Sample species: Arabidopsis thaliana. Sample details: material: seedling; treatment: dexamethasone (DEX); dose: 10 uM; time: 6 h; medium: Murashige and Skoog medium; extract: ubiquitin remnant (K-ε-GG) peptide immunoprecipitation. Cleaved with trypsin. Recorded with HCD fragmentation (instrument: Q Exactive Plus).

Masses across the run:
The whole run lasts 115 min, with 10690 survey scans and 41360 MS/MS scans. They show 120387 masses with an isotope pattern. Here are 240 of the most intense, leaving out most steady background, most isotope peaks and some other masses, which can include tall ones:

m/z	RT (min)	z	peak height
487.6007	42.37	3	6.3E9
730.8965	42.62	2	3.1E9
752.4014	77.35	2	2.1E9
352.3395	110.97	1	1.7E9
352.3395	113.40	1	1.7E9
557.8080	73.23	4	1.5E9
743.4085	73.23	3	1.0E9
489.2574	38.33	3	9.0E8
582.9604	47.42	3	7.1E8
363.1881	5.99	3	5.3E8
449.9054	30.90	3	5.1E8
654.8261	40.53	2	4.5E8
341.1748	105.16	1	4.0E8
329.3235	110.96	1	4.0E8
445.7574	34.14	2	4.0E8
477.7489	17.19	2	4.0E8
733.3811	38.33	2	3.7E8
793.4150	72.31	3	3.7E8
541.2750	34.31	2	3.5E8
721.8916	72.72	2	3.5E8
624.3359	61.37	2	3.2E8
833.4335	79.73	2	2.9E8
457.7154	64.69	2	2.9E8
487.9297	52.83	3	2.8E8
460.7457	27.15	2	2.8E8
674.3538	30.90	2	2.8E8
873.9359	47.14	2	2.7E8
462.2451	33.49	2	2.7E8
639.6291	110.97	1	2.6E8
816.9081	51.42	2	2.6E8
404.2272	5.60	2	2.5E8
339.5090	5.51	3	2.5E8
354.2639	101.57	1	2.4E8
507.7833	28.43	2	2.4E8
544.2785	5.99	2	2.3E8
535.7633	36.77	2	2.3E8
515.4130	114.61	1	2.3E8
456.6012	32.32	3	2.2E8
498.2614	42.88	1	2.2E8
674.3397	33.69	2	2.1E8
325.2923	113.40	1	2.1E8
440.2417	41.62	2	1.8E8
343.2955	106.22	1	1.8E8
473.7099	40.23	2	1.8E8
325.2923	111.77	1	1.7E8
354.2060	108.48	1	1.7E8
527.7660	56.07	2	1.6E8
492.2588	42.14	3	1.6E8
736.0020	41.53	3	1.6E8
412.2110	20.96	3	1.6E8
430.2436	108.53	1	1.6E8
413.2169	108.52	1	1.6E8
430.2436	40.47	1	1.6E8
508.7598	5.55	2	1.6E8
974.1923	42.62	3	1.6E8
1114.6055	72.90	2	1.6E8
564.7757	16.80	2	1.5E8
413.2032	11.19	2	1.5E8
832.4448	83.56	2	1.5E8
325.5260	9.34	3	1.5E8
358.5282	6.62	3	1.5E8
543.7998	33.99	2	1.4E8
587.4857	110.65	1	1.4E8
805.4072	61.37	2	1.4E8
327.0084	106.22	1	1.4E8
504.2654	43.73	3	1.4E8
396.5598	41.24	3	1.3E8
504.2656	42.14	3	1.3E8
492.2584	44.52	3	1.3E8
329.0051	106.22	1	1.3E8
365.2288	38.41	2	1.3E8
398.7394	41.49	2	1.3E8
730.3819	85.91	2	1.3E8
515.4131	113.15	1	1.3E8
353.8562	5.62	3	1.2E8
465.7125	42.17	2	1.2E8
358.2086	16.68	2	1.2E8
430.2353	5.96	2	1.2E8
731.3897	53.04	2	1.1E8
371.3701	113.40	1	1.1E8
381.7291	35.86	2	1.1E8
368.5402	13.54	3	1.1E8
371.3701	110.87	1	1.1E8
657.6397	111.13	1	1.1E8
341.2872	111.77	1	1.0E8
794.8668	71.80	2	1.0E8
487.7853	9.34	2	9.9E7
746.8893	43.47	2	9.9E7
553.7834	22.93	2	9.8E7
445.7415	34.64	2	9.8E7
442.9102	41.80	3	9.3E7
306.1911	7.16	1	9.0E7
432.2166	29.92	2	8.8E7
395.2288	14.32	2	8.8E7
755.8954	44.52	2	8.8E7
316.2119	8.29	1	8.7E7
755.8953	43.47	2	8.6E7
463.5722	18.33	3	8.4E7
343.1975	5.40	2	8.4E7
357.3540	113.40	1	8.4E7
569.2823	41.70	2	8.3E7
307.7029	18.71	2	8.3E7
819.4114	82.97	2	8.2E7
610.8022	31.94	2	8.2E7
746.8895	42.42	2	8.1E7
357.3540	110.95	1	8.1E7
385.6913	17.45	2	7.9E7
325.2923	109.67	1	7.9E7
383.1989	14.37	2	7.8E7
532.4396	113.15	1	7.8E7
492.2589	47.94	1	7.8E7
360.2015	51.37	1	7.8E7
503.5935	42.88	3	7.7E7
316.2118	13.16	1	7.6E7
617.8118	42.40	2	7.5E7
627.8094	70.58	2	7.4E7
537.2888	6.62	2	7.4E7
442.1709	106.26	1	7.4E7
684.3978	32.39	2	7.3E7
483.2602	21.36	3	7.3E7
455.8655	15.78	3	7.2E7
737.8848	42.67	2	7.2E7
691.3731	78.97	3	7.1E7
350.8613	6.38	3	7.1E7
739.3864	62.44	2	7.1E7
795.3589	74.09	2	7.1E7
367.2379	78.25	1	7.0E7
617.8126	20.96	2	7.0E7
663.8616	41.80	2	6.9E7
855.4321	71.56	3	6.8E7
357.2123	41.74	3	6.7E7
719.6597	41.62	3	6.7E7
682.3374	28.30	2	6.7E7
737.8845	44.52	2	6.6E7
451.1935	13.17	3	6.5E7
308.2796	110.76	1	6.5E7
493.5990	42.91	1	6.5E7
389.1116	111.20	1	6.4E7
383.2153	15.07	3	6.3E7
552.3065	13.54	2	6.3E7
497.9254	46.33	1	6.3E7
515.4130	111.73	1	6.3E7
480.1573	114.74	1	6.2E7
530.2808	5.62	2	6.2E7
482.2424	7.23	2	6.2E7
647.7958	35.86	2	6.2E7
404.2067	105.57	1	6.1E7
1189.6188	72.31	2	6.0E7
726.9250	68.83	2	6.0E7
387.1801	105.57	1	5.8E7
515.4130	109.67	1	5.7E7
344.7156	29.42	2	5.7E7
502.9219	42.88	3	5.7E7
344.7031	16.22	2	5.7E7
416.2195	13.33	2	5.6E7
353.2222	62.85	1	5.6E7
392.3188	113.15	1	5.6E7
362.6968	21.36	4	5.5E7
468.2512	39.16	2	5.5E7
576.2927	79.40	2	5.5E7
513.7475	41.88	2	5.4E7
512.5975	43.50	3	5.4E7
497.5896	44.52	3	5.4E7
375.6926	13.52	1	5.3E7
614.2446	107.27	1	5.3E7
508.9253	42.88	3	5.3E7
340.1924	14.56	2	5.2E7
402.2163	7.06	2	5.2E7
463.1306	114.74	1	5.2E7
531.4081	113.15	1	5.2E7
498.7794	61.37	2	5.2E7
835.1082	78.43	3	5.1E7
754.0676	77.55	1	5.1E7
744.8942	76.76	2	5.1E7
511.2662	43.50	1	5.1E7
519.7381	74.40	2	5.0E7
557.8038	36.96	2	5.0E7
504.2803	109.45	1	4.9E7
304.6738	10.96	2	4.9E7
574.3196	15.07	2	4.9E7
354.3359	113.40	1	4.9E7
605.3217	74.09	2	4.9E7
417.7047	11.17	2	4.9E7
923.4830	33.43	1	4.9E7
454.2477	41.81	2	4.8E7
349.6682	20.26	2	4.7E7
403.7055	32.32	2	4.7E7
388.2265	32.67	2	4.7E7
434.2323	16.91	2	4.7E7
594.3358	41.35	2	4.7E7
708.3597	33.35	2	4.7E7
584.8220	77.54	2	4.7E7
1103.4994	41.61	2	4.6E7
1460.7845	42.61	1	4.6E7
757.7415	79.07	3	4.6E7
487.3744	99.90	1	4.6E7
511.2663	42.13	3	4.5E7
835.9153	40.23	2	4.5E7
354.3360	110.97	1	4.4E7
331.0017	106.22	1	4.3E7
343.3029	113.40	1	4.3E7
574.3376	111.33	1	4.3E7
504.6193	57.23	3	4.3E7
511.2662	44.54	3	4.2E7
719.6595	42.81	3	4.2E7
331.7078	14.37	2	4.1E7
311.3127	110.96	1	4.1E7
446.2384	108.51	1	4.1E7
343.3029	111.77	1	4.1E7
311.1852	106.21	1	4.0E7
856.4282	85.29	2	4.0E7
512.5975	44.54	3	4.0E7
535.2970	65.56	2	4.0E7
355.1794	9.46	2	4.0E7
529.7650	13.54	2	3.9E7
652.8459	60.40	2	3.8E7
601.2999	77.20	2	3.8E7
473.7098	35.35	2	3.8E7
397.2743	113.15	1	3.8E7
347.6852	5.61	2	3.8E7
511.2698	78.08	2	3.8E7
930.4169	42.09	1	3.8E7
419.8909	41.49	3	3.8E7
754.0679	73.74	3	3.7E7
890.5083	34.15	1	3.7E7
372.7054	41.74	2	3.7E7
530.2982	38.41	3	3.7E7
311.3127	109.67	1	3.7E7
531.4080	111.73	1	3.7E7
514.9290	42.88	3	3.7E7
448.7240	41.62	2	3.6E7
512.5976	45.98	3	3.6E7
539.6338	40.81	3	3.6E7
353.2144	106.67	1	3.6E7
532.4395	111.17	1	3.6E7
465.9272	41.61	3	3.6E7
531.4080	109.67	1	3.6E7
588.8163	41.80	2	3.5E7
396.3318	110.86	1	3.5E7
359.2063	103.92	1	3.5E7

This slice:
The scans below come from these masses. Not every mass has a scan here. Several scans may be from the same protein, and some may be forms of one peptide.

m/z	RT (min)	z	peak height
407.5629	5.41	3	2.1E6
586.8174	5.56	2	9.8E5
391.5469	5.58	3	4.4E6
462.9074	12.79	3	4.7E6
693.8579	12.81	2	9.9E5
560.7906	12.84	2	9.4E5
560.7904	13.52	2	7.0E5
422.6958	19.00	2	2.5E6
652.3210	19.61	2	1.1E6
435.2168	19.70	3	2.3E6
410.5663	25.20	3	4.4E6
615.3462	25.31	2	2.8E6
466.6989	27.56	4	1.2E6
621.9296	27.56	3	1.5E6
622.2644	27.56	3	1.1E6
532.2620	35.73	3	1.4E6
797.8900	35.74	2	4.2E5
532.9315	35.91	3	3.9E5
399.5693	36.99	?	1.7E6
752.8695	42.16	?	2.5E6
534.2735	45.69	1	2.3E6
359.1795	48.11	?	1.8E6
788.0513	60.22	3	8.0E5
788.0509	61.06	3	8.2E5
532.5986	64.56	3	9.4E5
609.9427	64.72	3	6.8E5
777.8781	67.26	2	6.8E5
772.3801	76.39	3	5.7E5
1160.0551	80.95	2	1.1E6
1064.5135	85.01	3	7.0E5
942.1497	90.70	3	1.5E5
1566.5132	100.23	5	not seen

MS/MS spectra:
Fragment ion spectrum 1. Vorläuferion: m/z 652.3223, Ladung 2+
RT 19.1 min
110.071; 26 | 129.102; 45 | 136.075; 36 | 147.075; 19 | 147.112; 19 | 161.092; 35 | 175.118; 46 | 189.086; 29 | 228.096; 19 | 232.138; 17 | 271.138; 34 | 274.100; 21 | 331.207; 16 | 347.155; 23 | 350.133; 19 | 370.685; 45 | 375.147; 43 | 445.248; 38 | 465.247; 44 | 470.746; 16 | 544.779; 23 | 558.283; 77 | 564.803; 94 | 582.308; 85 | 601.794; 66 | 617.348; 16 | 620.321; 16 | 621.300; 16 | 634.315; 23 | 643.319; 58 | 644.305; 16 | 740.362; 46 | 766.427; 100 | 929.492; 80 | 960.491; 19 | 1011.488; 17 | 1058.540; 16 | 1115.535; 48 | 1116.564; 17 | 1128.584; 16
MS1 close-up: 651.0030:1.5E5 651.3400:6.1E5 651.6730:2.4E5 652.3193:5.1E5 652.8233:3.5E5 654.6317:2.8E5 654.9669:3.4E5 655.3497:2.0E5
Fragment annotation:
175.118,y1 +R
331.207,y3 +GV
445.248,y4 +N
582.308,y5 +H
766.427,y7 +LA
929.492,y8 +Y
465.247,y8++
1058.540,y9 +E
1115.535,y10 +G
558.283,y10++
601.794,y11++ +S
189.086,b2 +TS
375.147,b4 +GE
228.096,b3-H2O
161.092,a2
347.155,a4
643.319,parent-H2O++
271.138,internal NGV
274.100,internal SGE
350.133,internal GEY
110.071,immonium H
136.075,immonium Y
Best hit: TSGEYLAHNGVR (near certain, 99%)
Protein: Probable 2,3-bisphosphoglycerate-independent phosphoglycerate mutase 2 (PGM2, Q9M9K1)

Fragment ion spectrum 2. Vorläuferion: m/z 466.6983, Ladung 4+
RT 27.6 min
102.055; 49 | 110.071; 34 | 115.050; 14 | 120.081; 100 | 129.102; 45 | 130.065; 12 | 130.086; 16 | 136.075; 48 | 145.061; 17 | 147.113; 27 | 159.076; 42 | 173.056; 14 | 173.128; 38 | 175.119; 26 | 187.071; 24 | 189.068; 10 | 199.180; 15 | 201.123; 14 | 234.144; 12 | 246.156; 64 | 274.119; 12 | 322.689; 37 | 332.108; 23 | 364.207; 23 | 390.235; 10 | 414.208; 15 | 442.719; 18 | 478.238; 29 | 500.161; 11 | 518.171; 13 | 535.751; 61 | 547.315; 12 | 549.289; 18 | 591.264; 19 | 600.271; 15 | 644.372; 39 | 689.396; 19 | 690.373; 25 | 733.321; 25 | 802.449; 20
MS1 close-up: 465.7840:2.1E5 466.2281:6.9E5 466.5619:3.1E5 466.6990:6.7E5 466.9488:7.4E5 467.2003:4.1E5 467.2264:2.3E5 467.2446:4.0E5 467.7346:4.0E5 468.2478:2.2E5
Fragment annotation:
175.119,y1 +R
246.156,y2 +A
414.208,y6++
442.719,y7++ +G
478.238,y8++ +A
535.751,y9++ +D
600.271,y10++ +E
187.071,b2 +DA
518.171,b5 +TDD
591.264,y10-H2O++
500.161,b5-H2O
159.076,a2
332.108,internal TDD
102.055,immonium E
110.071,immonium H
120.081,immonium F
Best hit: DATDDFEDAGHSK(gg)DAR (near certain, 99%)
Protein: Cytochrome b5 isoform A (CB5-A, Q9FDW8)

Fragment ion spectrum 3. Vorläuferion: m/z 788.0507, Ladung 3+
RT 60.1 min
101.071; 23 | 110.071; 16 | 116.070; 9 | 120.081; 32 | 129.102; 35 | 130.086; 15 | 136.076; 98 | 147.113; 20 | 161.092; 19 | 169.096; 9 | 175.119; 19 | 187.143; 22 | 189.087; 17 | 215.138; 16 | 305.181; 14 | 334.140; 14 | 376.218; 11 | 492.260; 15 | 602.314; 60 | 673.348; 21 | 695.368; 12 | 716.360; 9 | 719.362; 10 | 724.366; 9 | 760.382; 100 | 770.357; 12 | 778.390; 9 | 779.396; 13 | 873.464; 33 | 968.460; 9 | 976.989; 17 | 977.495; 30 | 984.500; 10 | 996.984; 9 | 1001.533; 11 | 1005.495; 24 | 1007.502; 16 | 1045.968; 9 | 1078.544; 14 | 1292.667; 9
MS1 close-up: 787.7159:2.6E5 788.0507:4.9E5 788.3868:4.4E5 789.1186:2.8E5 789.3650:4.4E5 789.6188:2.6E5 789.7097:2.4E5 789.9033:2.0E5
Fragment annotation:
147.113,y1 +K
305.181,y3 +TG
376.218,y4 +A
602.314,y6 +PE
673.348,y7 +A
760.382,y8 +S
873.464,y9 +I
1001.533,y10 +Q
976.989,y18++
1005.495,y19++ +G
189.087,b2 +TS
129.102,y1-H2O
130.086,y1-NH3
984.500,y10-NH3
492.260,y10-H2O++
996.984,y19-NH3++
334.140,b3-H2O
161.092,a2
169.096,internal AP
101.071,immonium Q
120.081,immonium F
136.076,immonium Y
977.495,y18++ iso1
Best hit: TSYGPYGTK(gg)SGFQISAPEATGK with an M+1 precursor (near certain, 99%)
Protein: Jacalin-related lectin 34 (JAL34, O04310)

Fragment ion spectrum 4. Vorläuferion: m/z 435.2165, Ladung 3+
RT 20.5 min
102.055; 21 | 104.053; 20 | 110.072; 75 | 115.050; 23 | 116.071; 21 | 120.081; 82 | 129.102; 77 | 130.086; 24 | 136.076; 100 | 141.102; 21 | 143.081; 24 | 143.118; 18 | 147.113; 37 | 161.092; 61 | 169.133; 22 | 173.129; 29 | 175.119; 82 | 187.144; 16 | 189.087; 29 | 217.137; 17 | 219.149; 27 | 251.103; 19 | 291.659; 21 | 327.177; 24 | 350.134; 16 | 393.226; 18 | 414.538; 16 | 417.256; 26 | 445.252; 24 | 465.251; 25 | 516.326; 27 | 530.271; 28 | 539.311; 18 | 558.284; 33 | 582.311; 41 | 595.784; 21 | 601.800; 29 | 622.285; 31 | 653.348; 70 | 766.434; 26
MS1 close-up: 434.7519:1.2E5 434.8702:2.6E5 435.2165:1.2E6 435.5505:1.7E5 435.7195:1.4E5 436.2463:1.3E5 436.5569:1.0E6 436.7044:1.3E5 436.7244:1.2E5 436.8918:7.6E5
The same neutral mass as scan 1, in a different charge state. The peaks in common include scan 1's b2, y1, y4, y5, y7, y8++, y10++ and y11++.
Fragment annotation:
175.119,y1 +R
445.252,y4 +NGV
582.311,y5 +H
291.659,y5++
653.348,y6 +A
327.177,y6++
766.434,y7 +L
465.251,y8++ +Y
558.284,y10++ +GE
601.800,y11++ +S
189.087,b2 +TS
161.092,a2
350.134,internal GEY
102.055,immonium E
110.072,immonium H
136.076,immonium Y
Best hit: TSGEYLAHNGVR (near certain, 99%)
Protein: Probable 2,3-bisphosphoglycerate-independent phosphoglycerate mutase 2 (PGM2, Q9M9K1)

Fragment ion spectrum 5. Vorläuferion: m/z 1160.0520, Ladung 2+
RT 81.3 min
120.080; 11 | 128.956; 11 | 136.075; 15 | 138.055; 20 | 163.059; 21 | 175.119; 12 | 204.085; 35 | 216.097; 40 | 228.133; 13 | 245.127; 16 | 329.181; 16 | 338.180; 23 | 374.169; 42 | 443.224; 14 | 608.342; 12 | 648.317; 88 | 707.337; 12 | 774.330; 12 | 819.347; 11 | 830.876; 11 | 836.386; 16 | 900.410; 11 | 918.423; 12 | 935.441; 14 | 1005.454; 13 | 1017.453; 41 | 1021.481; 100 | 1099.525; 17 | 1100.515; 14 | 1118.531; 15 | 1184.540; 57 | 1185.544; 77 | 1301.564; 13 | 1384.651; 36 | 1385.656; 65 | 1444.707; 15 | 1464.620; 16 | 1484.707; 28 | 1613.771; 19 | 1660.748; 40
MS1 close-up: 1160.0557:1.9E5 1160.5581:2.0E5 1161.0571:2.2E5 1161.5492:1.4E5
Fragment annotation:
648.317,y6
1021.481,y9 +PFE
1184.540,y10 +Y
1384.651,y12 +SI
216.097,b2 +TN
329.181,b3 +L
443.224,b4 +N
707.337,b6 +TY
836.386,b7 +E
935.441,b8 +V
1100.515,y19-H2O++
819.347,b7-NH3
918.423,b8-NH3
1005.454,b9-NH3
1118.531,b10-NH3
228.133,internal NL
245.127,internal PF
374.169,internal PFE
120.080,immonium F
136.075,immonium Y
1185.544,y10 iso1
Best hit: TNLNTYEVSIYPFEPSTDTK (very likely, 90%)
Protein: Jacalin-related lectin 34 (JAL34, O04310)

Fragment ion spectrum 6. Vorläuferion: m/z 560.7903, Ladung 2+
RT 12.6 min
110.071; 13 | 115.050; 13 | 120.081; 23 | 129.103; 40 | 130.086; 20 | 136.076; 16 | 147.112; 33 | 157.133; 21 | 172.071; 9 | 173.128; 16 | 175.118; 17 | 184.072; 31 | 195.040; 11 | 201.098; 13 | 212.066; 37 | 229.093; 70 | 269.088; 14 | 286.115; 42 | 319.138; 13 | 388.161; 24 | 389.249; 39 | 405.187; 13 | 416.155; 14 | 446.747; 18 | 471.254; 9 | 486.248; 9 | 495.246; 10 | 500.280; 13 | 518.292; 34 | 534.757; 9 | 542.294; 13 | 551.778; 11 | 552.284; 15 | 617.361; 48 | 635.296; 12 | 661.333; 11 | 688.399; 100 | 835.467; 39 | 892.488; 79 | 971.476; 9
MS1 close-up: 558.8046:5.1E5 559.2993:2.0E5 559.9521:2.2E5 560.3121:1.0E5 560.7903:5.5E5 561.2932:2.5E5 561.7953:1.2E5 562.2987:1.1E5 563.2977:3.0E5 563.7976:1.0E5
Fragment annotation:
147.112,y1 +K
389.249,y2 +K(gg)
518.292,y3 +E
617.361,y4 +V
688.399,y5 +A
835.467,y6 +F
892.488,y7 +G
446.747,y7++
229.093,b2 +NN
286.115,b3 +G
129.103,y1-H2O
130.086,y1-NH3
500.280,y3-H2O
212.066,b2-NH3
269.088,b3-NH3
416.155,b4-NH3
201.098,a2
172.071,internal NG
319.138,internal NGF
471.254,internal VEK(gg)
542.294,internal AVEK(gg)
120.081,immonium F
Best hit: NNGFAVEK(gg)K (near certain, 98%)
Protein: Alba DNA/RNA-binding protein (IRP5, Q9LP53)

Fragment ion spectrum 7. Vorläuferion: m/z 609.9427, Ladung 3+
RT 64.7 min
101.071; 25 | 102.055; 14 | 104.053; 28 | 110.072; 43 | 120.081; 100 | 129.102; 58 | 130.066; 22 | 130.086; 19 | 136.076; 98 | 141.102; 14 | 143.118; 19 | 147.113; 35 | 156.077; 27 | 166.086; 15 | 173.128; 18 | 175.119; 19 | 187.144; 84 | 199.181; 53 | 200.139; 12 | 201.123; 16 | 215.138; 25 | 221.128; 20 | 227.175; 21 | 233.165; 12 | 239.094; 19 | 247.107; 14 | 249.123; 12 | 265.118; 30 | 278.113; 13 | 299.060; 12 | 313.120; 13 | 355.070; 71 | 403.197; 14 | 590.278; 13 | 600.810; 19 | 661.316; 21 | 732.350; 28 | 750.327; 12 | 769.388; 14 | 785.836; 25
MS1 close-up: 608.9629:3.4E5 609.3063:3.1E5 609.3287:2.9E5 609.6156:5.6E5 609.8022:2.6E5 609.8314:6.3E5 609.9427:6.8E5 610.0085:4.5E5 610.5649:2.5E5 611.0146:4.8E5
Fragment annotation:
147.113,y1 +K
590.278,y5
661.316,y6 +A
732.350,y7 +A
129.102,y1-H2O
130.086,y1-NH3
130.066,y2-NH3++
102.055,immonium E
104.053,immonium M
120.081,immonium F
Best hit: SEK(gg)FDELMAAANEEK with an M+2 precursor (likely, 70%); else other (long shot, 30%)
Protein: Alba DNA/RNA-binding protein (IRP5, Q9LP53), if the peptide is right

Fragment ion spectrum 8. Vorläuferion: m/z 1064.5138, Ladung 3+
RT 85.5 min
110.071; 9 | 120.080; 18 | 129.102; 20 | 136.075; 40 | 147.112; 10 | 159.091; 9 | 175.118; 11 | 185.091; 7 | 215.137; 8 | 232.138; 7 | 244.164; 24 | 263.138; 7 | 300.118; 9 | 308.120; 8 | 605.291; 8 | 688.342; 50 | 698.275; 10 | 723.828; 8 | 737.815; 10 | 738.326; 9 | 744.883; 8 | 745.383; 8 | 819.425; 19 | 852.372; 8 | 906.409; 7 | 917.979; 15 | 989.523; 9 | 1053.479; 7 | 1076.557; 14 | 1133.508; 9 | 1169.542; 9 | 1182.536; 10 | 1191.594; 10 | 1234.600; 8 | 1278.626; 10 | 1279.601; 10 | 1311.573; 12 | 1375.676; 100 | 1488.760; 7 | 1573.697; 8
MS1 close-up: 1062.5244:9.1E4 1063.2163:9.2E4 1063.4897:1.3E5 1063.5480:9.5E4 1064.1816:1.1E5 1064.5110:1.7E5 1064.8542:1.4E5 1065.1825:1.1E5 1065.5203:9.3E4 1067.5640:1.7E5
Fragment annotation:
147.112,y1 +K
244.164,y2 +P
819.425,y7
989.523,y9 +GI
1076.557,y10 +S
1191.594,y11 +D
1278.626,y12 +S
1375.676,y13 +P
688.342,y13++
1488.760,y14 +I
744.883,y14++
308.120,b3 +SGY
698.275,b6 +FNE
1053.479,b8 +K(gg)L
1182.536,b9 +E
1311.573,b10 +E
737.815,b11++ +Y
1573.697,b12 +V
129.102,y1-H2O
185.091,internal PS
263.138,internal YV
300.118,internal PSD
120.080,immonium F
136.075,immonium Y
745.383,y14++ iso1
Best hit: SGYFNEK(gg)LEEYVEIPSDSGISFNVQPK with an M+1 precursor (near certain, 99%)
Protein: Probable 2,3-bisphosphoglycerate-independent phosphoglycerate mutase 2 (PGM2, Q9M9K1) (or a close relative)

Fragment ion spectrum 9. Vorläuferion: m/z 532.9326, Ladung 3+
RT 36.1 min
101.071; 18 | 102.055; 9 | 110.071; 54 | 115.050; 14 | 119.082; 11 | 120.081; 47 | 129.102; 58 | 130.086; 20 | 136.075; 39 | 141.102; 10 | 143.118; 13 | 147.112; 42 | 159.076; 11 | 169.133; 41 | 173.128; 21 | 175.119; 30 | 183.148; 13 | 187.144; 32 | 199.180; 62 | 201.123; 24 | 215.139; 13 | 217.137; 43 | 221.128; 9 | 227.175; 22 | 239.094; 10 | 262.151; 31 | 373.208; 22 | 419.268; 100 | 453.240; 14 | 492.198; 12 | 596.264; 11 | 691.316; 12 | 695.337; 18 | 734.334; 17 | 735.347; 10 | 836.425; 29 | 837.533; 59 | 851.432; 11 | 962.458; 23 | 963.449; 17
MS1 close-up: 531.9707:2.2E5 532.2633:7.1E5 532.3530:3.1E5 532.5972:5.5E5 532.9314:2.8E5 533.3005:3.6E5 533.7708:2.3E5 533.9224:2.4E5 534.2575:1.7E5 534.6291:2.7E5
Fragment annotation:
175.119,y1 +R
262.151,y2 +S
492.198,y4 +DD
734.334,y5 +K(gg)
962.458,y7 +DI
217.137,a2
Best hit: IMTSTVDIK(gg)DDSR with an M+2 precursor (likely, 75%); else other (long shot, 25%)
Protein: Alba DNA/RNA-binding protein (IRP5, Q9LP53), if the peptide is right

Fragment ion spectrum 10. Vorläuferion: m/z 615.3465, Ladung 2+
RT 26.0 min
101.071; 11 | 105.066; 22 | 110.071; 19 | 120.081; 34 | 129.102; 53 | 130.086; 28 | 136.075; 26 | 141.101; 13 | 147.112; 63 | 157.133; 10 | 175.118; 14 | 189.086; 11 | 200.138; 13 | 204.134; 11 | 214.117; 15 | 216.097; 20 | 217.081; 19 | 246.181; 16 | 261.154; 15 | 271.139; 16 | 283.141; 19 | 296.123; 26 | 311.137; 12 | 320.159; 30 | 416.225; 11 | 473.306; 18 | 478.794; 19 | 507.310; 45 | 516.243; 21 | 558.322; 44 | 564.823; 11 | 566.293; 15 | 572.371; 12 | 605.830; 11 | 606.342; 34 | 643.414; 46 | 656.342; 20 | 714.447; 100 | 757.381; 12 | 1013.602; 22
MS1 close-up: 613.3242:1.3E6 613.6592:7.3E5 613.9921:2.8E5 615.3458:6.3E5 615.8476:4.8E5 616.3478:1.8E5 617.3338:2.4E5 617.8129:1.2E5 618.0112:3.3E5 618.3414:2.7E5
Fragment annotation:
147.112,y1 +K
246.181,y2 +V
473.306,y4 +NL
572.371,y5 +V
643.414,y6 +A
714.447,y7 +A
478.794,y8++ +K(gg)
1013.602,y9 +G
507.310,y9++
564.823,y10++ +D
217.081,b2 +TD
516.243,b4 +GK(gg)
757.381,b7 +AAV
129.102,y1-H2O
130.086,y1-NH3
189.086,a2
606.342,parent-H2O++
214.117,internal VN
Best hit: TDGK(gg)AAVNLVK (near certain, 99%)
Protein: Lung seven transmembrane receptor family protein (AN1_LOCUS24389, A0A654G766)

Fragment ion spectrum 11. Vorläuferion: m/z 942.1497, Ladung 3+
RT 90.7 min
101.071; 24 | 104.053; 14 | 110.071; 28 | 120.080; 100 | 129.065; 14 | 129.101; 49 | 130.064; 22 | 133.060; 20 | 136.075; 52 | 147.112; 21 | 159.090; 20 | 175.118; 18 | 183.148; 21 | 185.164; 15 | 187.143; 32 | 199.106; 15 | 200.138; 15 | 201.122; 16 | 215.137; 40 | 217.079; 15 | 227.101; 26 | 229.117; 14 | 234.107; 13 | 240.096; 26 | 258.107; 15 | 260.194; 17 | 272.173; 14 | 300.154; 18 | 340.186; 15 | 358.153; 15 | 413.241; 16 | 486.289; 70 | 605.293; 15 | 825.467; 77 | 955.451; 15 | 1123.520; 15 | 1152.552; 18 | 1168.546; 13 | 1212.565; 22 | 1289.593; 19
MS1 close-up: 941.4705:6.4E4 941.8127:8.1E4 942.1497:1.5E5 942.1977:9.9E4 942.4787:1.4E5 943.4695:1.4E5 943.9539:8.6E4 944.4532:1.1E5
Fragment annotation:
147.112,y1 +K
260.194,y2 +L
486.289,y4 +PE
825.467,y7 +PEI
413.241,y7++
129.101,y1-H2O
215.137,a2
199.106,internal PE-CO
201.122,internal SL
217.079,internal ES
227.101,internal PE
229.117,internal LD
300.154,internal IGE
340.186,internal LPE
104.053,immonium M
120.080,immonium F
136.075,immonium Y
Best hit: ELMEK(gg)YFIGELDESSLPEIPELK with an M+1 precursor (toss-up, 60%); else other (toss-up, 40%)
Protein: Cytochrome b5 isoform A (CB5-A, Q9FDW8), if the peptide is right

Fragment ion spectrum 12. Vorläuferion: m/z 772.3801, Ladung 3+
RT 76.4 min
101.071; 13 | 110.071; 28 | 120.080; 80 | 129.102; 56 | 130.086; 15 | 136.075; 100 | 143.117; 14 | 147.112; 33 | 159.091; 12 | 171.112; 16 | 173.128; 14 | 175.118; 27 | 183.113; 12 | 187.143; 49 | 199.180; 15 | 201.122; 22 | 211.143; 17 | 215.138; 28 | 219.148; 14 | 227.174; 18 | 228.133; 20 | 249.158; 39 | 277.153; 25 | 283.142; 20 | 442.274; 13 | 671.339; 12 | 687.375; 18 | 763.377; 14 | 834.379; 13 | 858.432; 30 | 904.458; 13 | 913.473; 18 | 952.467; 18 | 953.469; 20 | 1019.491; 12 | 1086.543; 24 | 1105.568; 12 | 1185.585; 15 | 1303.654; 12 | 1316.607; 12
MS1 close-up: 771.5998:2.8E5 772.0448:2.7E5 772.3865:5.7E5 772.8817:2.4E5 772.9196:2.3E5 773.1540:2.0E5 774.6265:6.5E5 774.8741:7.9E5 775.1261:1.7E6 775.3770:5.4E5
Fragment annotation:
147.112,y1 +K
671.339,y5
913.473,y6 +K(gg)
1303.654,y9 +QYV
1019.491,y17++
277.153,b2 +IY
129.102,y1-H2O
130.086,y1-NH3
249.158,a2
101.071,immonium Q
120.080,immonium F
136.075,immonium Y
Best hit: IYASYGGEGIQYVK(gg)FDYVK with an M+1 precursor (toss-up, 60%); else IYASYGGEGIQ(deam)YVK(gg)FDYVK (long shot, 20%); else other (long shot, 20%)
The 1 Da shift has two readings: isotope or deamidation.
Protein: Jacalin-related lectin 34 (JAL34, O04310), if the peptide is right

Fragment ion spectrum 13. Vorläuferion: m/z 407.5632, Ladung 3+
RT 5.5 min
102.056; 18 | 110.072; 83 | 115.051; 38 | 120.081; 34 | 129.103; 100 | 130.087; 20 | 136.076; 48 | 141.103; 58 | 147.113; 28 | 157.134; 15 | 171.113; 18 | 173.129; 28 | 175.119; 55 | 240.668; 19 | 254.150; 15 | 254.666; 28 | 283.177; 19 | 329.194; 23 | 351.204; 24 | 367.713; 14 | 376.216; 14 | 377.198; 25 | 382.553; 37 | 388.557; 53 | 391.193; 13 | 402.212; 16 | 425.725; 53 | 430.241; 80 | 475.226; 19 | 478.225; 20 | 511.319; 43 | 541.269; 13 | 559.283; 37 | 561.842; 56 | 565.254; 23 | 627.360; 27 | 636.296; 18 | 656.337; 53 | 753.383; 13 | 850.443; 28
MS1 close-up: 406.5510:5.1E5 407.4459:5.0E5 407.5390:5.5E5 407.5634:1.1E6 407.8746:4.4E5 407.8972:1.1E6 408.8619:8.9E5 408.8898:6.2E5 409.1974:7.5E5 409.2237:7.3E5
Fragment annotation:
175.119,y1 +R
329.194,y3 +GP
430.241,y4 +T
559.283,y5 +E
656.337,y6 +P
753.383,y7 +P
377.198,y7++
850.443,y8 +P
425.725,y8++
283.177,b4++
541.269,y5-H2O
102.056,immonium E
Best hit: KK(gg)PPPETGPR (likely, 80%); else K(gg)KPPPETGPR (long shot, 20%)
Too few site-determining ions to place the modification firmly.
Protein: Vesicle-associated protein 4-1 (PVA41, Q1ECE0)

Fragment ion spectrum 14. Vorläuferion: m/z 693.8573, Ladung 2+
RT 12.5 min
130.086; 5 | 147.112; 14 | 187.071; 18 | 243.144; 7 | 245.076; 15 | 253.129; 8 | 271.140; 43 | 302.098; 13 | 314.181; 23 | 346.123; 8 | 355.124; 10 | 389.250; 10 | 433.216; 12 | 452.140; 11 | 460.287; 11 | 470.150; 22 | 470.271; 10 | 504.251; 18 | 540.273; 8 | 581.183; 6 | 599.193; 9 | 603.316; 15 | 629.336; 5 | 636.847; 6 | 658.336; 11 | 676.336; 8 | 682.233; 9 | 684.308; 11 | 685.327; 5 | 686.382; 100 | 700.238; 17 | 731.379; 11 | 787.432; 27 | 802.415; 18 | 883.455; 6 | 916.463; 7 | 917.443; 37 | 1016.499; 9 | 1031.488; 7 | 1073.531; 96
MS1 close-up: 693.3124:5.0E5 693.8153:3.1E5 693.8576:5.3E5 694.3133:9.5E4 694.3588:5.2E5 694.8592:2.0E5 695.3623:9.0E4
Fragment annotation:
433.216,y5
504.251,y6 +A
603.316,y7 +V
731.379,y8 +Q
802.415,y9 +A
917.443,y10 +D
1016.499,y11 +V
1073.531,y12 +G
658.336,y13++ +K(gg)
314.181,b2 +AK(gg)
470.271,b4 +GV
883.455,b8
Best hit: AK(gg)GVDAQVASGGGR (near certain, 99%)
Protein: Probable 2,3-bisphosphoglycerate-independent phosphoglycerate mutase 2 (PGM2, Q9M9K1)

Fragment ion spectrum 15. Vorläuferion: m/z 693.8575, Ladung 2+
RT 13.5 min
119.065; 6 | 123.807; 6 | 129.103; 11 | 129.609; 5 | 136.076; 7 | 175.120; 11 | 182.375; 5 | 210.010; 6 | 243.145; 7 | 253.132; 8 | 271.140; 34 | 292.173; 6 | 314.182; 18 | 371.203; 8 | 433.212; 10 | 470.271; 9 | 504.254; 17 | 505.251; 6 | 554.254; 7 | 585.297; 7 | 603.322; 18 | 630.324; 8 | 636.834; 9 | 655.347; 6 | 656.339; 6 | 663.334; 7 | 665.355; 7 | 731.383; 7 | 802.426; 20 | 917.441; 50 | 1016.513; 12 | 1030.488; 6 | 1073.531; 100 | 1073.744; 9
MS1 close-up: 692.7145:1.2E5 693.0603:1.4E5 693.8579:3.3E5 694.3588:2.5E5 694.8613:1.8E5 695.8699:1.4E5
The same precursor as scan 14. Shared peaks include that scan's y5, y6, y7, y8, y9, y10, y11 and y12.
Fragment annotation:
175.120,y1 +R
433.212,y5
504.254,y6 +A
603.322,y7 +V
731.383,y8 +Q
802.426,y9 +A
917.441,y10 +D
1016.513,y11 +V
1073.531,y12 +G
314.182,b2 +AK(gg)
371.203,b3 +G
470.271,b4 +V
585.297,b5 +D
656.339,b6 +A
Best hit: AK(gg)GVDAQVASGGGR (near certain, 99%)
Protein: Probable 2,3-bisphosphoglycerate-independent phosphoglycerate mutase 2 (PGM2, Q9M9K1)

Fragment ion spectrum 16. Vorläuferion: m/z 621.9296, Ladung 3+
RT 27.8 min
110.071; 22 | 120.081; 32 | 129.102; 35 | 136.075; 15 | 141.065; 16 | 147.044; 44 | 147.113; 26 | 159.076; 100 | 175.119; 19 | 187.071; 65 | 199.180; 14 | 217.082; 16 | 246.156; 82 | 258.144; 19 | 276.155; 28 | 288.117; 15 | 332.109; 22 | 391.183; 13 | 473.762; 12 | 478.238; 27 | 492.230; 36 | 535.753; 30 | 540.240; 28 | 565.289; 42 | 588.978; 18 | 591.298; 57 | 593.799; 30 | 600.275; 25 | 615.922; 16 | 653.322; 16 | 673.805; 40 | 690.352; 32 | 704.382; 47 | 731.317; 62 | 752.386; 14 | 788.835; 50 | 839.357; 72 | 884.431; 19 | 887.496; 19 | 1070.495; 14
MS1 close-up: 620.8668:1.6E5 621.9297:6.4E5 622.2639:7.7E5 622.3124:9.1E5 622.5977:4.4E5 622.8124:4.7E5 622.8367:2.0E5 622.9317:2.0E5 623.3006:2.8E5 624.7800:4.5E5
The same neutral mass as scan 2, at another charge and at about the same time. Recurring here: that scan's b2, y1, y2, y8++, y9++ and y10++.
Fragment annotation:
175.119,y1 +R
246.156,y2 +A
690.352,y5 +SK(gg)D
884.431,y7 +GH
478.238,y8++ +A
1070.495,y9 +D
535.753,y9++
600.275,y10++ +E
673.805,y11++ +F
731.317,y12++ +D
788.835,y13++ +D
839.357,y14++ +T
187.071,b2 +DA
288.117,b3 +T
159.076,a2
615.922,parent-H2O+++
217.082,internal TD
332.109,internal TDD
110.071,immonium H
120.081,immonium F
Best hit: DATDDFEDAGHSK(gg)DAR (near certain, 99%)
Protein: Cytochrome b5 isoform A (CB5-A, Q9FDW8)

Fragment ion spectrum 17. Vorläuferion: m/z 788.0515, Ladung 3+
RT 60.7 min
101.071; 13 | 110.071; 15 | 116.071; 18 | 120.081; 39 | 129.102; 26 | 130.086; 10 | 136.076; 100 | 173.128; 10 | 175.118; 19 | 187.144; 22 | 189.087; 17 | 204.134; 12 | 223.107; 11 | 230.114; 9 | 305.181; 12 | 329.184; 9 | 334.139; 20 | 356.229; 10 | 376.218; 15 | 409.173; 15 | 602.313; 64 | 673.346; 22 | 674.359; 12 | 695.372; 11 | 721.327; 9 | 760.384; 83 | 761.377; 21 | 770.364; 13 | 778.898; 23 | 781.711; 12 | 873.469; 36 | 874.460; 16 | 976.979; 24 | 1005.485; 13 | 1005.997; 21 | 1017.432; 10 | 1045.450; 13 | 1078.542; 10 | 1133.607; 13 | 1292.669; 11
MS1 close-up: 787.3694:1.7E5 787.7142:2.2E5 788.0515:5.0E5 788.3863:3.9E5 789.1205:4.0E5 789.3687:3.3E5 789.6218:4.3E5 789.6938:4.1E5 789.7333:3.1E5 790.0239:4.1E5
Fragment annotation:
204.134,y2 +GK
305.181,y3 +T
376.218,y4 +A
602.313,y6 +PE
673.346,y7 +A
760.384,y8 +S
873.469,y9 +I
1292.669,y13
976.979,y18++
1005.485,y19++ +G
189.087,b2 +TS
409.173,b4 +YG
129.102,y1-H2O
130.086,y1-NH3
334.139,b3-H2O
781.711,parent-H2O+++
230.114,internal ATG
329.184,internal QIS
101.071,immonium Q
120.081,immonium F
136.076,immonium Y
Best hit: TSYGPYGTK(gg)SGFQISAPEATGK with an M+1 precursor (near certain, 99%)
Protein: Jacalin-related lectin 34 (JAL34, O04310)

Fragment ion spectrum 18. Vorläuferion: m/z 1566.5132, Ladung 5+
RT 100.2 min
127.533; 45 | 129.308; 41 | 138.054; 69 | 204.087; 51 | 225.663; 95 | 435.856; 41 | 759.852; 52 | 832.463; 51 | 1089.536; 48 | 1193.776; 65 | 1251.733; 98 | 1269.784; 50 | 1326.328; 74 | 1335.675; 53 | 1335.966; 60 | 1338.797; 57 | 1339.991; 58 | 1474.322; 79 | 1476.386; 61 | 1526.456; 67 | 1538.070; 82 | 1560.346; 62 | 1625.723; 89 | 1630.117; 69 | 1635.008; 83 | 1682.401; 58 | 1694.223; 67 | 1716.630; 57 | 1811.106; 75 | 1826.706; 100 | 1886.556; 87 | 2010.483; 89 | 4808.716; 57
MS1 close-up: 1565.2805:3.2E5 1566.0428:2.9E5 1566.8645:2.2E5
Fragment annotation: none
Best hit: not identified

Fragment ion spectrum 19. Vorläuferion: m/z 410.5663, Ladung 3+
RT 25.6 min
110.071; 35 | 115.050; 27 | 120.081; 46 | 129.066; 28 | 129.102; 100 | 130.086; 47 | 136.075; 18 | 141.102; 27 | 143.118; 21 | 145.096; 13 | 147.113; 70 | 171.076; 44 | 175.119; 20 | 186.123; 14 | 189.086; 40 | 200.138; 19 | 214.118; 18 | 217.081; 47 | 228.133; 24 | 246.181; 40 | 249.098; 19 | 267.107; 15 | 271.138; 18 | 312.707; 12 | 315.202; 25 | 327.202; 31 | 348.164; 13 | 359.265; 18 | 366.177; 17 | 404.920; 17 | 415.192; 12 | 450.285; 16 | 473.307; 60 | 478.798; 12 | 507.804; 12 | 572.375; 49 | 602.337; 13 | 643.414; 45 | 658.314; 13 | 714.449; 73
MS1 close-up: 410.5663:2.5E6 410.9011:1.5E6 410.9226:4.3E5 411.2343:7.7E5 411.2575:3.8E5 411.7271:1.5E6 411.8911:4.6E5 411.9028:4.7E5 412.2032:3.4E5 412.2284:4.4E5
Same neutral mass as scan 10, at another charge and at about the same time. Recurring here: that scan's b2, y1, y2, y4, y5, y6, y7 and y8++.
Fragment annotation:
147.113,y1 +K
246.181,y2 +V
359.265,y3 +L
473.307,y4 +N
572.375,y5 +V
643.414,y6 +A
714.449,y7 +A
478.798,y8++ +K(gg)
217.081,b2 +TD
658.314,b6
129.102,y1-H2O
130.086,y1-NH3
189.086,a2
186.123,internal VN-CO
200.138,internal NL-CO
214.118,internal VN
228.133,internal NL
327.202,internal VNL
415.192,internal DGK(gg)
Best hit: TDGK(gg)AAVNLVK (near certain, 99%)
Protein: Lung seven transmembrane receptor family protein (AN1_LOCUS24389, A0A654G766)

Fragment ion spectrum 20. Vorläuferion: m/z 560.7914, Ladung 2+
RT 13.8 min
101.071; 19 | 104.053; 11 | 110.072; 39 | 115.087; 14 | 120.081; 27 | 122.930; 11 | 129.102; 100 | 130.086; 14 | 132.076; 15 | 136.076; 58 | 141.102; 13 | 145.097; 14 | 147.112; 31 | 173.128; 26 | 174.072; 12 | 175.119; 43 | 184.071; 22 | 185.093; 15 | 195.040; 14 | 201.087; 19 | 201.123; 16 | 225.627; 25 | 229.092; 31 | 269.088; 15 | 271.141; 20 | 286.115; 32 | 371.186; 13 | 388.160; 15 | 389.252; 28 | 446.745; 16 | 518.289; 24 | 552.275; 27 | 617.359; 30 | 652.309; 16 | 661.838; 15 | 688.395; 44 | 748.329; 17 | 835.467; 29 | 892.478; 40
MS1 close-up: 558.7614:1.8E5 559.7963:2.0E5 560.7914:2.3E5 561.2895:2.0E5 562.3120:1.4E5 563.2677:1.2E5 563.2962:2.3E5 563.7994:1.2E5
Same precursor as scan 6. The peaks in common include that scan's y1, y2, y3, y4, y5, y6, y7 and y7++.
Fragment annotation:
147.112,y1 +K
389.252,y2 +K(gg)
518.289,y3 +E
617.359,y4 +V
688.395,y5 +A
835.467,y6 +F
892.478,y7 +G
446.745,y7++
229.092,b2 +NN
286.115,b3 +G
129.102,y1-H2O
130.086,y1-NH3
269.088,b3-NH3
552.275,parent-NH3++
120.081,immonium F
Best hit: NNGFAVEK(gg)K (near certain, 99%)
Protein: Alba DNA/RNA-binding protein (IRP5, Q9LP53)

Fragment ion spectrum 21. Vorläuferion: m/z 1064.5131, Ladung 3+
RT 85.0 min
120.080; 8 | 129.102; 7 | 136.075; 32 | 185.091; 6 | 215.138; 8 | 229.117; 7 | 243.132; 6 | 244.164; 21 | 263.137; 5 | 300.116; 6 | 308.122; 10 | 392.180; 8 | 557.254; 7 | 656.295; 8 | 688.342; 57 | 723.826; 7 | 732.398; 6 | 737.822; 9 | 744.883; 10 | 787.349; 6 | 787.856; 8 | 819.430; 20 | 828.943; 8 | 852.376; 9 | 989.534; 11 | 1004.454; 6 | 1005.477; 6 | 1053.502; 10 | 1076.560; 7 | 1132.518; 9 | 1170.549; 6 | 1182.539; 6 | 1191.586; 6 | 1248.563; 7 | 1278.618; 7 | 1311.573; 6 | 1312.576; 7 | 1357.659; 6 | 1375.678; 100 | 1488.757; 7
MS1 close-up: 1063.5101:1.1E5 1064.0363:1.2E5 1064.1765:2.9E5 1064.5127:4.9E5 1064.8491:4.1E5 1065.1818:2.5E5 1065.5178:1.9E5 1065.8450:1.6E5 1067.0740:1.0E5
Fragment annotation:
244.164,y2 +PK
732.398,y6
819.430,y7 +S
989.534,y9 +GI
1076.560,y10 +S
1191.586,y11 +D
1278.618,y12 +S
1375.678,y13 +P
688.342,y13++
1488.757,y14 +I
744.883,y14++
308.122,b3 +SGY
1053.502,b8
1182.539,b9 +E
1311.573,b10 +E
656.295,b10++
737.822,b11++ +Y
787.349,b12++ +V
129.102,y1-H2O
1357.659,y13-H2O
185.091,internal PS
215.138,internal LE-CO
229.117,internal VE
243.132,internal LE
263.137,internal YV
300.116,internal PSD
392.180,internal EYV
557.254,internal PSDSGI
120.080,immonium F
136.075,immonium Y
787.856,b12++ iso1
1312.576,b10 iso1
Best hit: SGYFNEK(gg)LEEYVEIPSDSGISFNVQPK with an M+1 precursor (near certain, 99%)
Protein: Probable 2,3-bisphosphoglycerate-independent phosphoglycerate mutase 2 (PGM2, Q9M9K1) (or a close relative)

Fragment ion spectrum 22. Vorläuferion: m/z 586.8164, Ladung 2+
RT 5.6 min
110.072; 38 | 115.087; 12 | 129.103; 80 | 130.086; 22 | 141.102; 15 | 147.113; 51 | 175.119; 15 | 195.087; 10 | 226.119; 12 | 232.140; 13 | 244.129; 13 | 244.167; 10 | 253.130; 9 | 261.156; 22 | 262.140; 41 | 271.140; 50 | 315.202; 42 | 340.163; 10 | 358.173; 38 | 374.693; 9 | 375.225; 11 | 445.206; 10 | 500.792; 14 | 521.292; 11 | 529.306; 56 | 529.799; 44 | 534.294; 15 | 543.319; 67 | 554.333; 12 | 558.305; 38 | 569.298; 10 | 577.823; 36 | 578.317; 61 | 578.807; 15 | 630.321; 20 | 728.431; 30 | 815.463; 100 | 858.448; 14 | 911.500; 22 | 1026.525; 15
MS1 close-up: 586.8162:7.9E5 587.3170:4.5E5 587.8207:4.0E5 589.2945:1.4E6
Fragment annotation:
147.113,y1 +K
262.140,y2 +D
375.225,y3 +L
543.319,y5 +PA
728.431,y7 +GK
815.463,y8 +S
529.306,y9++ +K(gg)
358.173,b2 +DK(gg)
445.206,b3 +S
630.321,b5 +GK
911.500,b8 +PAL
1026.525,b9 +D
129.103,y1-H2O
130.086,y1-NH3
244.129,y2-H2O
340.163,b2-H2O
Best hit: DK(gg)SGKPALDK (near certain, 99%)
Protein: Probable 2,3-bisphosphoglycerate-independent phosphoglycerate mutase 2 (PGM2, Q9M9K1) (or a close relative)

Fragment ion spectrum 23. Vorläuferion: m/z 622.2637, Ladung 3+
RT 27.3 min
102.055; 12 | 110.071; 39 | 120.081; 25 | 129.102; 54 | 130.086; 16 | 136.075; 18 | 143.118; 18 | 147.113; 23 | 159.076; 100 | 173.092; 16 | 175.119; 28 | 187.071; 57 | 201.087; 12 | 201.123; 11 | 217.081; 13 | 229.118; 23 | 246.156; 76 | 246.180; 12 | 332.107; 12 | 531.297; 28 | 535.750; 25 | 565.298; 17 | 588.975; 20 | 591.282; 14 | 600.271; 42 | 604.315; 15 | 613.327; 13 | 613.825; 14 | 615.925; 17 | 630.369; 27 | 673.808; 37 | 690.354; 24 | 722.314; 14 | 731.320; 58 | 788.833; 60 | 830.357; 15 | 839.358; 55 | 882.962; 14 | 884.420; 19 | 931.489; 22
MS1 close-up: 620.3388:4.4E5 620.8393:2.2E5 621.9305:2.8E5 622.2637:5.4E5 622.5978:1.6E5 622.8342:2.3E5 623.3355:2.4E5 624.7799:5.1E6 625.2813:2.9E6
Fragment annotation:
175.119,y1 +R
246.156,y2 +A
690.354,y5 +SK(gg)D
535.750,y9++
600.271,y10++ +E
673.808,y11++ +F
731.320,y12++ +D
788.833,y13++ +D
839.358,y14++ +T
187.071,b2 +DA
722.314,y12-H2O++
830.357,y14-H2O++
159.076,a2
615.925,parent-H2O+++
173.092,internal AT
217.081,internal TD
332.107,internal TDD
102.055,immonium E
110.071,immonium H
120.081,immonium F
Best hit: DATDDFEDAGHSK(gg)DAR with an M+1 precursor (near certain, 99%)
Protein: Cytochrome b5 isoform A (CB5-A, Q9FDW8)

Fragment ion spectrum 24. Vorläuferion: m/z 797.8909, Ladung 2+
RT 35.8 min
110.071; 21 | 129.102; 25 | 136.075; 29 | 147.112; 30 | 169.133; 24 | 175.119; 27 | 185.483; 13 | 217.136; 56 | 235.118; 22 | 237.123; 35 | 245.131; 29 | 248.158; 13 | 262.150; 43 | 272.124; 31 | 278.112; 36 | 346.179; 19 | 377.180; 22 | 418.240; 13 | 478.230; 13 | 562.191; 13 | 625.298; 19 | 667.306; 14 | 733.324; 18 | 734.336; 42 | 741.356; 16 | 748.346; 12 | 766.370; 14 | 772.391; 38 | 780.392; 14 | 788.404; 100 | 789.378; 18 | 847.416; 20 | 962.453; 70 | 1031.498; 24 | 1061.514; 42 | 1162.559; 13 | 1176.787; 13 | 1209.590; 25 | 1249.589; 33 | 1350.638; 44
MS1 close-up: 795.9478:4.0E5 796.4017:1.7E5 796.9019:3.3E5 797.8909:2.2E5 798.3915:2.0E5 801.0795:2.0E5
Fragment annotation:
175.119,y1 +R
262.150,y2 +S
377.180,y3 +D
734.336,y5 +K(gg)D
847.416,y6 +I
962.453,y7 +D
1061.514,y8 +V
1162.559,y9 +T
1249.589,y10 +S
625.298,y10++
1350.638,y11 +T
741.356,y12++ +M
245.131,b2 +IM
346.179,b3 +T
748.346,b7
667.306,b11++
217.136,a2
789.378,parent-NH3++
Best hit: IMTSTVDIK(gg)DDSR (near certain, 99%)
Protein: Alba DNA/RNA-binding protein (IRP5, Q9LP53)

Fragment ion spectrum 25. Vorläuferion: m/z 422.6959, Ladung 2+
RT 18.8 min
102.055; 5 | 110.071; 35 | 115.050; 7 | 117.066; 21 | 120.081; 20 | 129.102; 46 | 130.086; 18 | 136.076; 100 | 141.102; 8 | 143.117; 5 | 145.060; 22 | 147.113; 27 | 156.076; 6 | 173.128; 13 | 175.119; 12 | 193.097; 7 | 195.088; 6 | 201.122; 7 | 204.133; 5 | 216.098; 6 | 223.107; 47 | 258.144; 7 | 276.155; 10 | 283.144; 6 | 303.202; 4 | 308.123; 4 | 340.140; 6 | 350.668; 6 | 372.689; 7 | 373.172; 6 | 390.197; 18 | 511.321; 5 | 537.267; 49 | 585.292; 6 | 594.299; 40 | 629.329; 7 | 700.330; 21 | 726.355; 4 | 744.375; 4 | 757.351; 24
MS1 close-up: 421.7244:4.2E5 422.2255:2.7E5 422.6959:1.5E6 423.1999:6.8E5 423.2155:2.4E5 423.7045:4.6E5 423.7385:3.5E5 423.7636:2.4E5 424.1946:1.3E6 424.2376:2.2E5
Fragment annotation:
147.113,y1 +K
276.155,y2 +E
390.197,y3 +N
537.267,y4 +F
700.330,y5 +Y
350.668,y5++
757.351,y6 +G
145.060,b2 +SG
308.123,b3 +Y
129.102,y1-H2O
130.086,y1-NH3
258.144,y2-H2O
373.172,y3-NH3
117.066,a2
102.055,immonium E
120.081,immonium F
136.076,immonium Y
Best hit: SGYFNEK (near certain, 99%)
Protein: Probable 2,3-bisphosphoglycerate-independent phosphoglycerate mutase 2 (PGM2, Q9M9K1) (or a close relative)

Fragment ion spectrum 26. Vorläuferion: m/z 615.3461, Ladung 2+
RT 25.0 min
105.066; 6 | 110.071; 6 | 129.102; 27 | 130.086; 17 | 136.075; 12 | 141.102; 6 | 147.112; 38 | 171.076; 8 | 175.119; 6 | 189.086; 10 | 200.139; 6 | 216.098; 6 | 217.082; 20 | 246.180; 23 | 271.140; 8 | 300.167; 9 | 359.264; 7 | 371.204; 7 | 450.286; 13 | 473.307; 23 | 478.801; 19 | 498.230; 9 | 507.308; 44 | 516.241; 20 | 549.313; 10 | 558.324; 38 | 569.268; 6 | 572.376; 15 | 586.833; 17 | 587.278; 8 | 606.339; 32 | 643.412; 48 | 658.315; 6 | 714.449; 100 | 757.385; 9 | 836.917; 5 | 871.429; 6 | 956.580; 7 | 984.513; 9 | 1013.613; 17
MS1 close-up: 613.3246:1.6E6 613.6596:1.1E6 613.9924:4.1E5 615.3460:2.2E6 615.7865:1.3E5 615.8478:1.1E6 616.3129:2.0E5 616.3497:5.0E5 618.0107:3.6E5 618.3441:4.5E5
Same neutral mass as scan 19, in a different charge state. Recurring here: that scan's y1, y2, y3, y4, y5, y6, y7 and y8++.
Fragment annotation:
147.112,y1 +K
246.180,y2 +V
359.264,y3 +L
473.307,y4 +N
572.376,y5 +V
643.412,y6 +A
714.449,y7 +A
956.580,y8 +K(gg)
478.801,y8++
1013.613,y9 +G
507.308,y9++
217.082,b2 +TD
516.241,b4 +GK(gg)
587.278,b5 +A
658.315,b6 +A
757.385,b7 +V
871.429,b8 +N
984.513,b9 +L
129.102,y1-H2O
130.086,y1-NH3
498.230,b4-H2O
569.268,b5-H2O
189.086,a2
606.339,parent-H2O++
300.167,internal GK(gg)
371.204,internal GK(gg)A
Best hit: TDGK(gg)AAVNLVK (near certain, 99%)
Protein: Lung seven transmembrane receptor family protein (AN1_LOCUS24389, A0A654G766)

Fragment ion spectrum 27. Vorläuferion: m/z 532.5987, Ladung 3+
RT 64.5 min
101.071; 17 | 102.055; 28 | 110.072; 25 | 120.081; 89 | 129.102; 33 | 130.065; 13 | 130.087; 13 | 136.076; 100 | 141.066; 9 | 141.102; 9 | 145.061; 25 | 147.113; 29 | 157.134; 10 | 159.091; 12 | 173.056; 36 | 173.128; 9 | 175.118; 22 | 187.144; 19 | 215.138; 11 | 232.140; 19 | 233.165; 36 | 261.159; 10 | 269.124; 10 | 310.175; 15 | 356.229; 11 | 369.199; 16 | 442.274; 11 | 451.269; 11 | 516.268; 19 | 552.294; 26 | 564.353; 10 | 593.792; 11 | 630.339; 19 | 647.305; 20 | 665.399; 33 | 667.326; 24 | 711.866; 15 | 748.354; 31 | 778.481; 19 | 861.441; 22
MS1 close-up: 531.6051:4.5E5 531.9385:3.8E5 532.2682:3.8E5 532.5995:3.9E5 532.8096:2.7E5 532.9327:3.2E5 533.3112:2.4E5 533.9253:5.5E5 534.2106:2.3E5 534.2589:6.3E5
Fragment annotation: none
Best hit: unknown

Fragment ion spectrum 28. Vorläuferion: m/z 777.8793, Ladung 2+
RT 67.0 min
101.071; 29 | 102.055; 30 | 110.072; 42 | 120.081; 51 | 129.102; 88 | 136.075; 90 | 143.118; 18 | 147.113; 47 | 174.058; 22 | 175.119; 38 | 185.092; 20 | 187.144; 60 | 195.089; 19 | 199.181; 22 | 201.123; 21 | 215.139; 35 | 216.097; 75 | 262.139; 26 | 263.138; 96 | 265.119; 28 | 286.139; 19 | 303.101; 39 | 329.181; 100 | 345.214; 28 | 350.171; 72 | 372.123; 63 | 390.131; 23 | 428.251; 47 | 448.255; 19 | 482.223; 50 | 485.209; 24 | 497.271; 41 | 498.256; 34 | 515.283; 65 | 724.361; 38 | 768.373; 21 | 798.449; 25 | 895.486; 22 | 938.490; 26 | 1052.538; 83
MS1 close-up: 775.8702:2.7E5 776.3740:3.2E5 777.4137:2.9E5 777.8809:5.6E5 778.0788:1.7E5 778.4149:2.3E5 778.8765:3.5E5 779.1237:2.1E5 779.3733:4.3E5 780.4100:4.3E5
Fragment annotation:
147.113,y1 +K
262.139,y2 +D
482.223,y4 +GY
724.361,y5 +K(gg)
938.490,y7 +TL
1052.538,y8 +N
174.058,b1 +(ac)-M
303.101,b2 +E
390.131,b3 +S
129.102,y1-H2O
372.123,b3-H2O
485.209,b4-H2O
329.181,internal INT
102.055,immonium E
136.075,immonium Y
Best hit: (ac)-MESINTLK(gg)GYDK (near certain, 99%)
Protein: pectinesterase (At3g47670, A0A384KIQ2)

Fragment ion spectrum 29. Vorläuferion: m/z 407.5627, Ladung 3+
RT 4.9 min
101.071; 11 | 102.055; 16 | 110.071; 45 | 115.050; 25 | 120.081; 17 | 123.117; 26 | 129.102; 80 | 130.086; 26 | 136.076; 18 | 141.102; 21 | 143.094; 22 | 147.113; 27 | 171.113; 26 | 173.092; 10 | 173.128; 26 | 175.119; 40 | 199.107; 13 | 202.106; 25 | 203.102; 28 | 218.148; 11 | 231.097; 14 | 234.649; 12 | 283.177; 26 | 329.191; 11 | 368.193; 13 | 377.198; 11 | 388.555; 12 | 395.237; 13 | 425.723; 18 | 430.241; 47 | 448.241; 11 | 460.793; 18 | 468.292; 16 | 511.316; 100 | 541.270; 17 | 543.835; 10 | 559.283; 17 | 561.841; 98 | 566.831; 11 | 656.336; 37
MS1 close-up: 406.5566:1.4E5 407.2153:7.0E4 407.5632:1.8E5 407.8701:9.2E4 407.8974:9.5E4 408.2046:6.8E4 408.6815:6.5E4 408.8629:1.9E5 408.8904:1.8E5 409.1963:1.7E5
Fragment annotation:
175.119,y1 +R
329.191,y3 +GP
430.241,y4 +T
559.283,y5 +E
656.336,y6 +P
377.198,y7++ +P
425.723,y8++ +P
468.292,b3 +KK(gg)P
234.649,b3++
283.177,b4++ +P
541.270,y5-H2O
368.193,y7-H2O++
102.055,immonium E
Best hit: KK(gg)PPPETGPR (likely, 80%); else K(gg)KPPPETGPR (long shot, 20%)
Too few site-determining ions to place the modification firmly.
Protein: Vesicle-associated protein 4-1 (PVA41, Q1ECE0)

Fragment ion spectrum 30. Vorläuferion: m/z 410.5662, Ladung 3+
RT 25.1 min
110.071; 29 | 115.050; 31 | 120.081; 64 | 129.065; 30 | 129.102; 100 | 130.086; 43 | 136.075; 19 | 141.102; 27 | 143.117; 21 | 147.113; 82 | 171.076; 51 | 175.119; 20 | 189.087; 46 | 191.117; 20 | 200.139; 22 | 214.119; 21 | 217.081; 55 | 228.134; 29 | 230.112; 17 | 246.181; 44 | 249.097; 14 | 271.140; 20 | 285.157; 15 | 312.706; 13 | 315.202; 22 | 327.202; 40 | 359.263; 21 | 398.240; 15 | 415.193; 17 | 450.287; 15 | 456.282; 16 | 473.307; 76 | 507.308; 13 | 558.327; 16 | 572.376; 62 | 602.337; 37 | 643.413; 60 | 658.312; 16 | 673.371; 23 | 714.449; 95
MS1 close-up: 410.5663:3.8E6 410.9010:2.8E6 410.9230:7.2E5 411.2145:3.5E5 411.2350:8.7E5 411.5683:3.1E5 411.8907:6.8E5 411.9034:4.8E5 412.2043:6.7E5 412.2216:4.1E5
Same precursor as scan 19. The peaks in common include that scan's b6, y1, y2, y3, y4, y5, y6 and y7.
Fragment annotation:
147.113,y1 +K
246.181,y2 +V
359.263,y3 +L
473.307,y4 +N
572.376,y5 +V
643.413,y6 +A
714.449,y7 +A
507.308,y9++ +GK(gg)
217.081,b2 +TD
658.312,b6
129.102,y1-H2O
130.086,y1-NH3
456.282,y4-NH3
189.087,a2
200.139,internal NL-CO
214.119,internal VN
228.134,internal NL
285.157,internal AVN
327.202,internal VNL
398.240,internal AVNL
415.193,internal DGK(gg)
Best hit: TDGK(gg)AAVNLVK (near certain, 99%)
Protein: Lung seven transmembrane receptor family protein (AN1_LOCUS24389, A0A654G766)

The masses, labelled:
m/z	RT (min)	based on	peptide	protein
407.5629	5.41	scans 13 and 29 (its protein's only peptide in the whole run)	KK(gg)PPPETGPR (site uncertain)	PVA41 (rests on one peptide)
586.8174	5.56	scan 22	DK(gg)SGKPALDK	PGM2 (or a close relative)
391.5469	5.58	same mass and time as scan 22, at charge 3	DK(gg)SGKPALDK	PGM2 (or a close relative)
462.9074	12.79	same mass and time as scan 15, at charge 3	AK(gg)GVDAQVASGGGR	PGM2
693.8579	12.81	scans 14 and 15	AK(gg)GVDAQVASGGGR	PGM2
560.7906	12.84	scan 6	NNGFAVEK(gg)K	IRP5
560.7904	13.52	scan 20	NNGFAVEK(gg)K	IRP5
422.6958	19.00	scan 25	SGYFNEK	PGM2 (or a close relative)
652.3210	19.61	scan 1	TSGEYLAHNGVR	PGM2
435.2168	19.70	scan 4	TSGEYLAHNGVR	PGM2
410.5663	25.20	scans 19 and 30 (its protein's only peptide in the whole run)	TDGK(gg)AAVNLVK	Lung seven transmembrane receptor family protein (A0A654G766) (rests on one peptide)
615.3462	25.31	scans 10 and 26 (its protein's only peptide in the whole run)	TDGK(gg)AAVNLVK	Lung seven transmembrane receptor family protein (A0A654G766) (rests on one peptide)
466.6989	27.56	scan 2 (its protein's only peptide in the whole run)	DATDDFEDAGHSK(gg)DAR	CB5-A (rests on one peptide)
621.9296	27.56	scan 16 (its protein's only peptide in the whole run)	DATDDFEDAGHSK(gg)DAR	CB5-A (rests on one peptide)
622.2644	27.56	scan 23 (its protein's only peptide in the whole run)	DATDDFEDAGHSK(gg)DAR with an M+1 precursor	CB5-A (rests on one peptide)
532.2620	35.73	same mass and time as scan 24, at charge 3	IMTSTVDIK(gg)DDSR	IRP5
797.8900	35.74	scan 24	IMTSTVDIK(gg)DDSR	IRP5
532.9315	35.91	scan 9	IMTSTVDIK(gg)DDSR with an M+2 precursor (uncertain)	IRP5, if the peptide is right
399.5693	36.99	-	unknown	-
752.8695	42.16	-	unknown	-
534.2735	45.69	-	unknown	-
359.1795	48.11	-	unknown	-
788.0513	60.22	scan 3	TSYGPYGTK(gg)SGFQISAPEATGK with an M+1 precursor	JAL34
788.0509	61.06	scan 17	TSYGPYGTK(gg)SGFQISAPEATGK with an M+1 precursor	JAL34
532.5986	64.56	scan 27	unknown	-
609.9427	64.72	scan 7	SEK(gg)FDELMAAANEEK with an M+2 precursor (uncertain)	IRP5, if the peptide is right
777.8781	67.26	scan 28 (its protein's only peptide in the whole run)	(ac)-MESINTLK(gg)GYDK	pectinesterase (A0A384KIQ2) (rests on one peptide)
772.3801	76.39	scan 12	IYASYGGEGIQYVK(gg)FDYVK with an M+1 precursor (uncertain)	JAL34, if the peptide is right
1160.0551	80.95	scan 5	TNLNTYEVSIYPFEPSTDTK	JAL34
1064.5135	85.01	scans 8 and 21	SGYFNEK(gg)LEEYVEIPSDSGISFNVQPK with an M+1 precursor	PGM2 (or a close relative)
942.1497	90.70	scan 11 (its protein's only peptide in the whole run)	ELMEK(gg)YFIGELDESSLPEIPELK with an M+1 precursor (uncertain)	CB5-A, if the peptide is right (rests on one peptide)
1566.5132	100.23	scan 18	unknown	-

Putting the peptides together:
- Scans 1, 4, 8, 14, 15, 21, 22 and 25: 5 peptides of Probable 2,3-bisphosphoglycerate-independent phosphoglycerate mutase 2 (PGM2, Q9M9K1). These scans cover residues 194-207, 342-353, 375-401 and 483-492 of its 560 residues. 3 of the peptides could also come from a close relative.
- Scans 3, 5 and 17: 2 peptides of Jacalin-related lectin 34 (JAL34, O04310). These scans cover residues 84-105 and 346-365 of its 705 residues. Scan 12 may belong here too.
- Scans 6, 20 and 24: 2 peptides of Alba DNA/RNA-binding protein (IRP5, Q9LP53). These scans cover residues 70-91 of its 130 residues. Scans 7 and 9 may belong here too.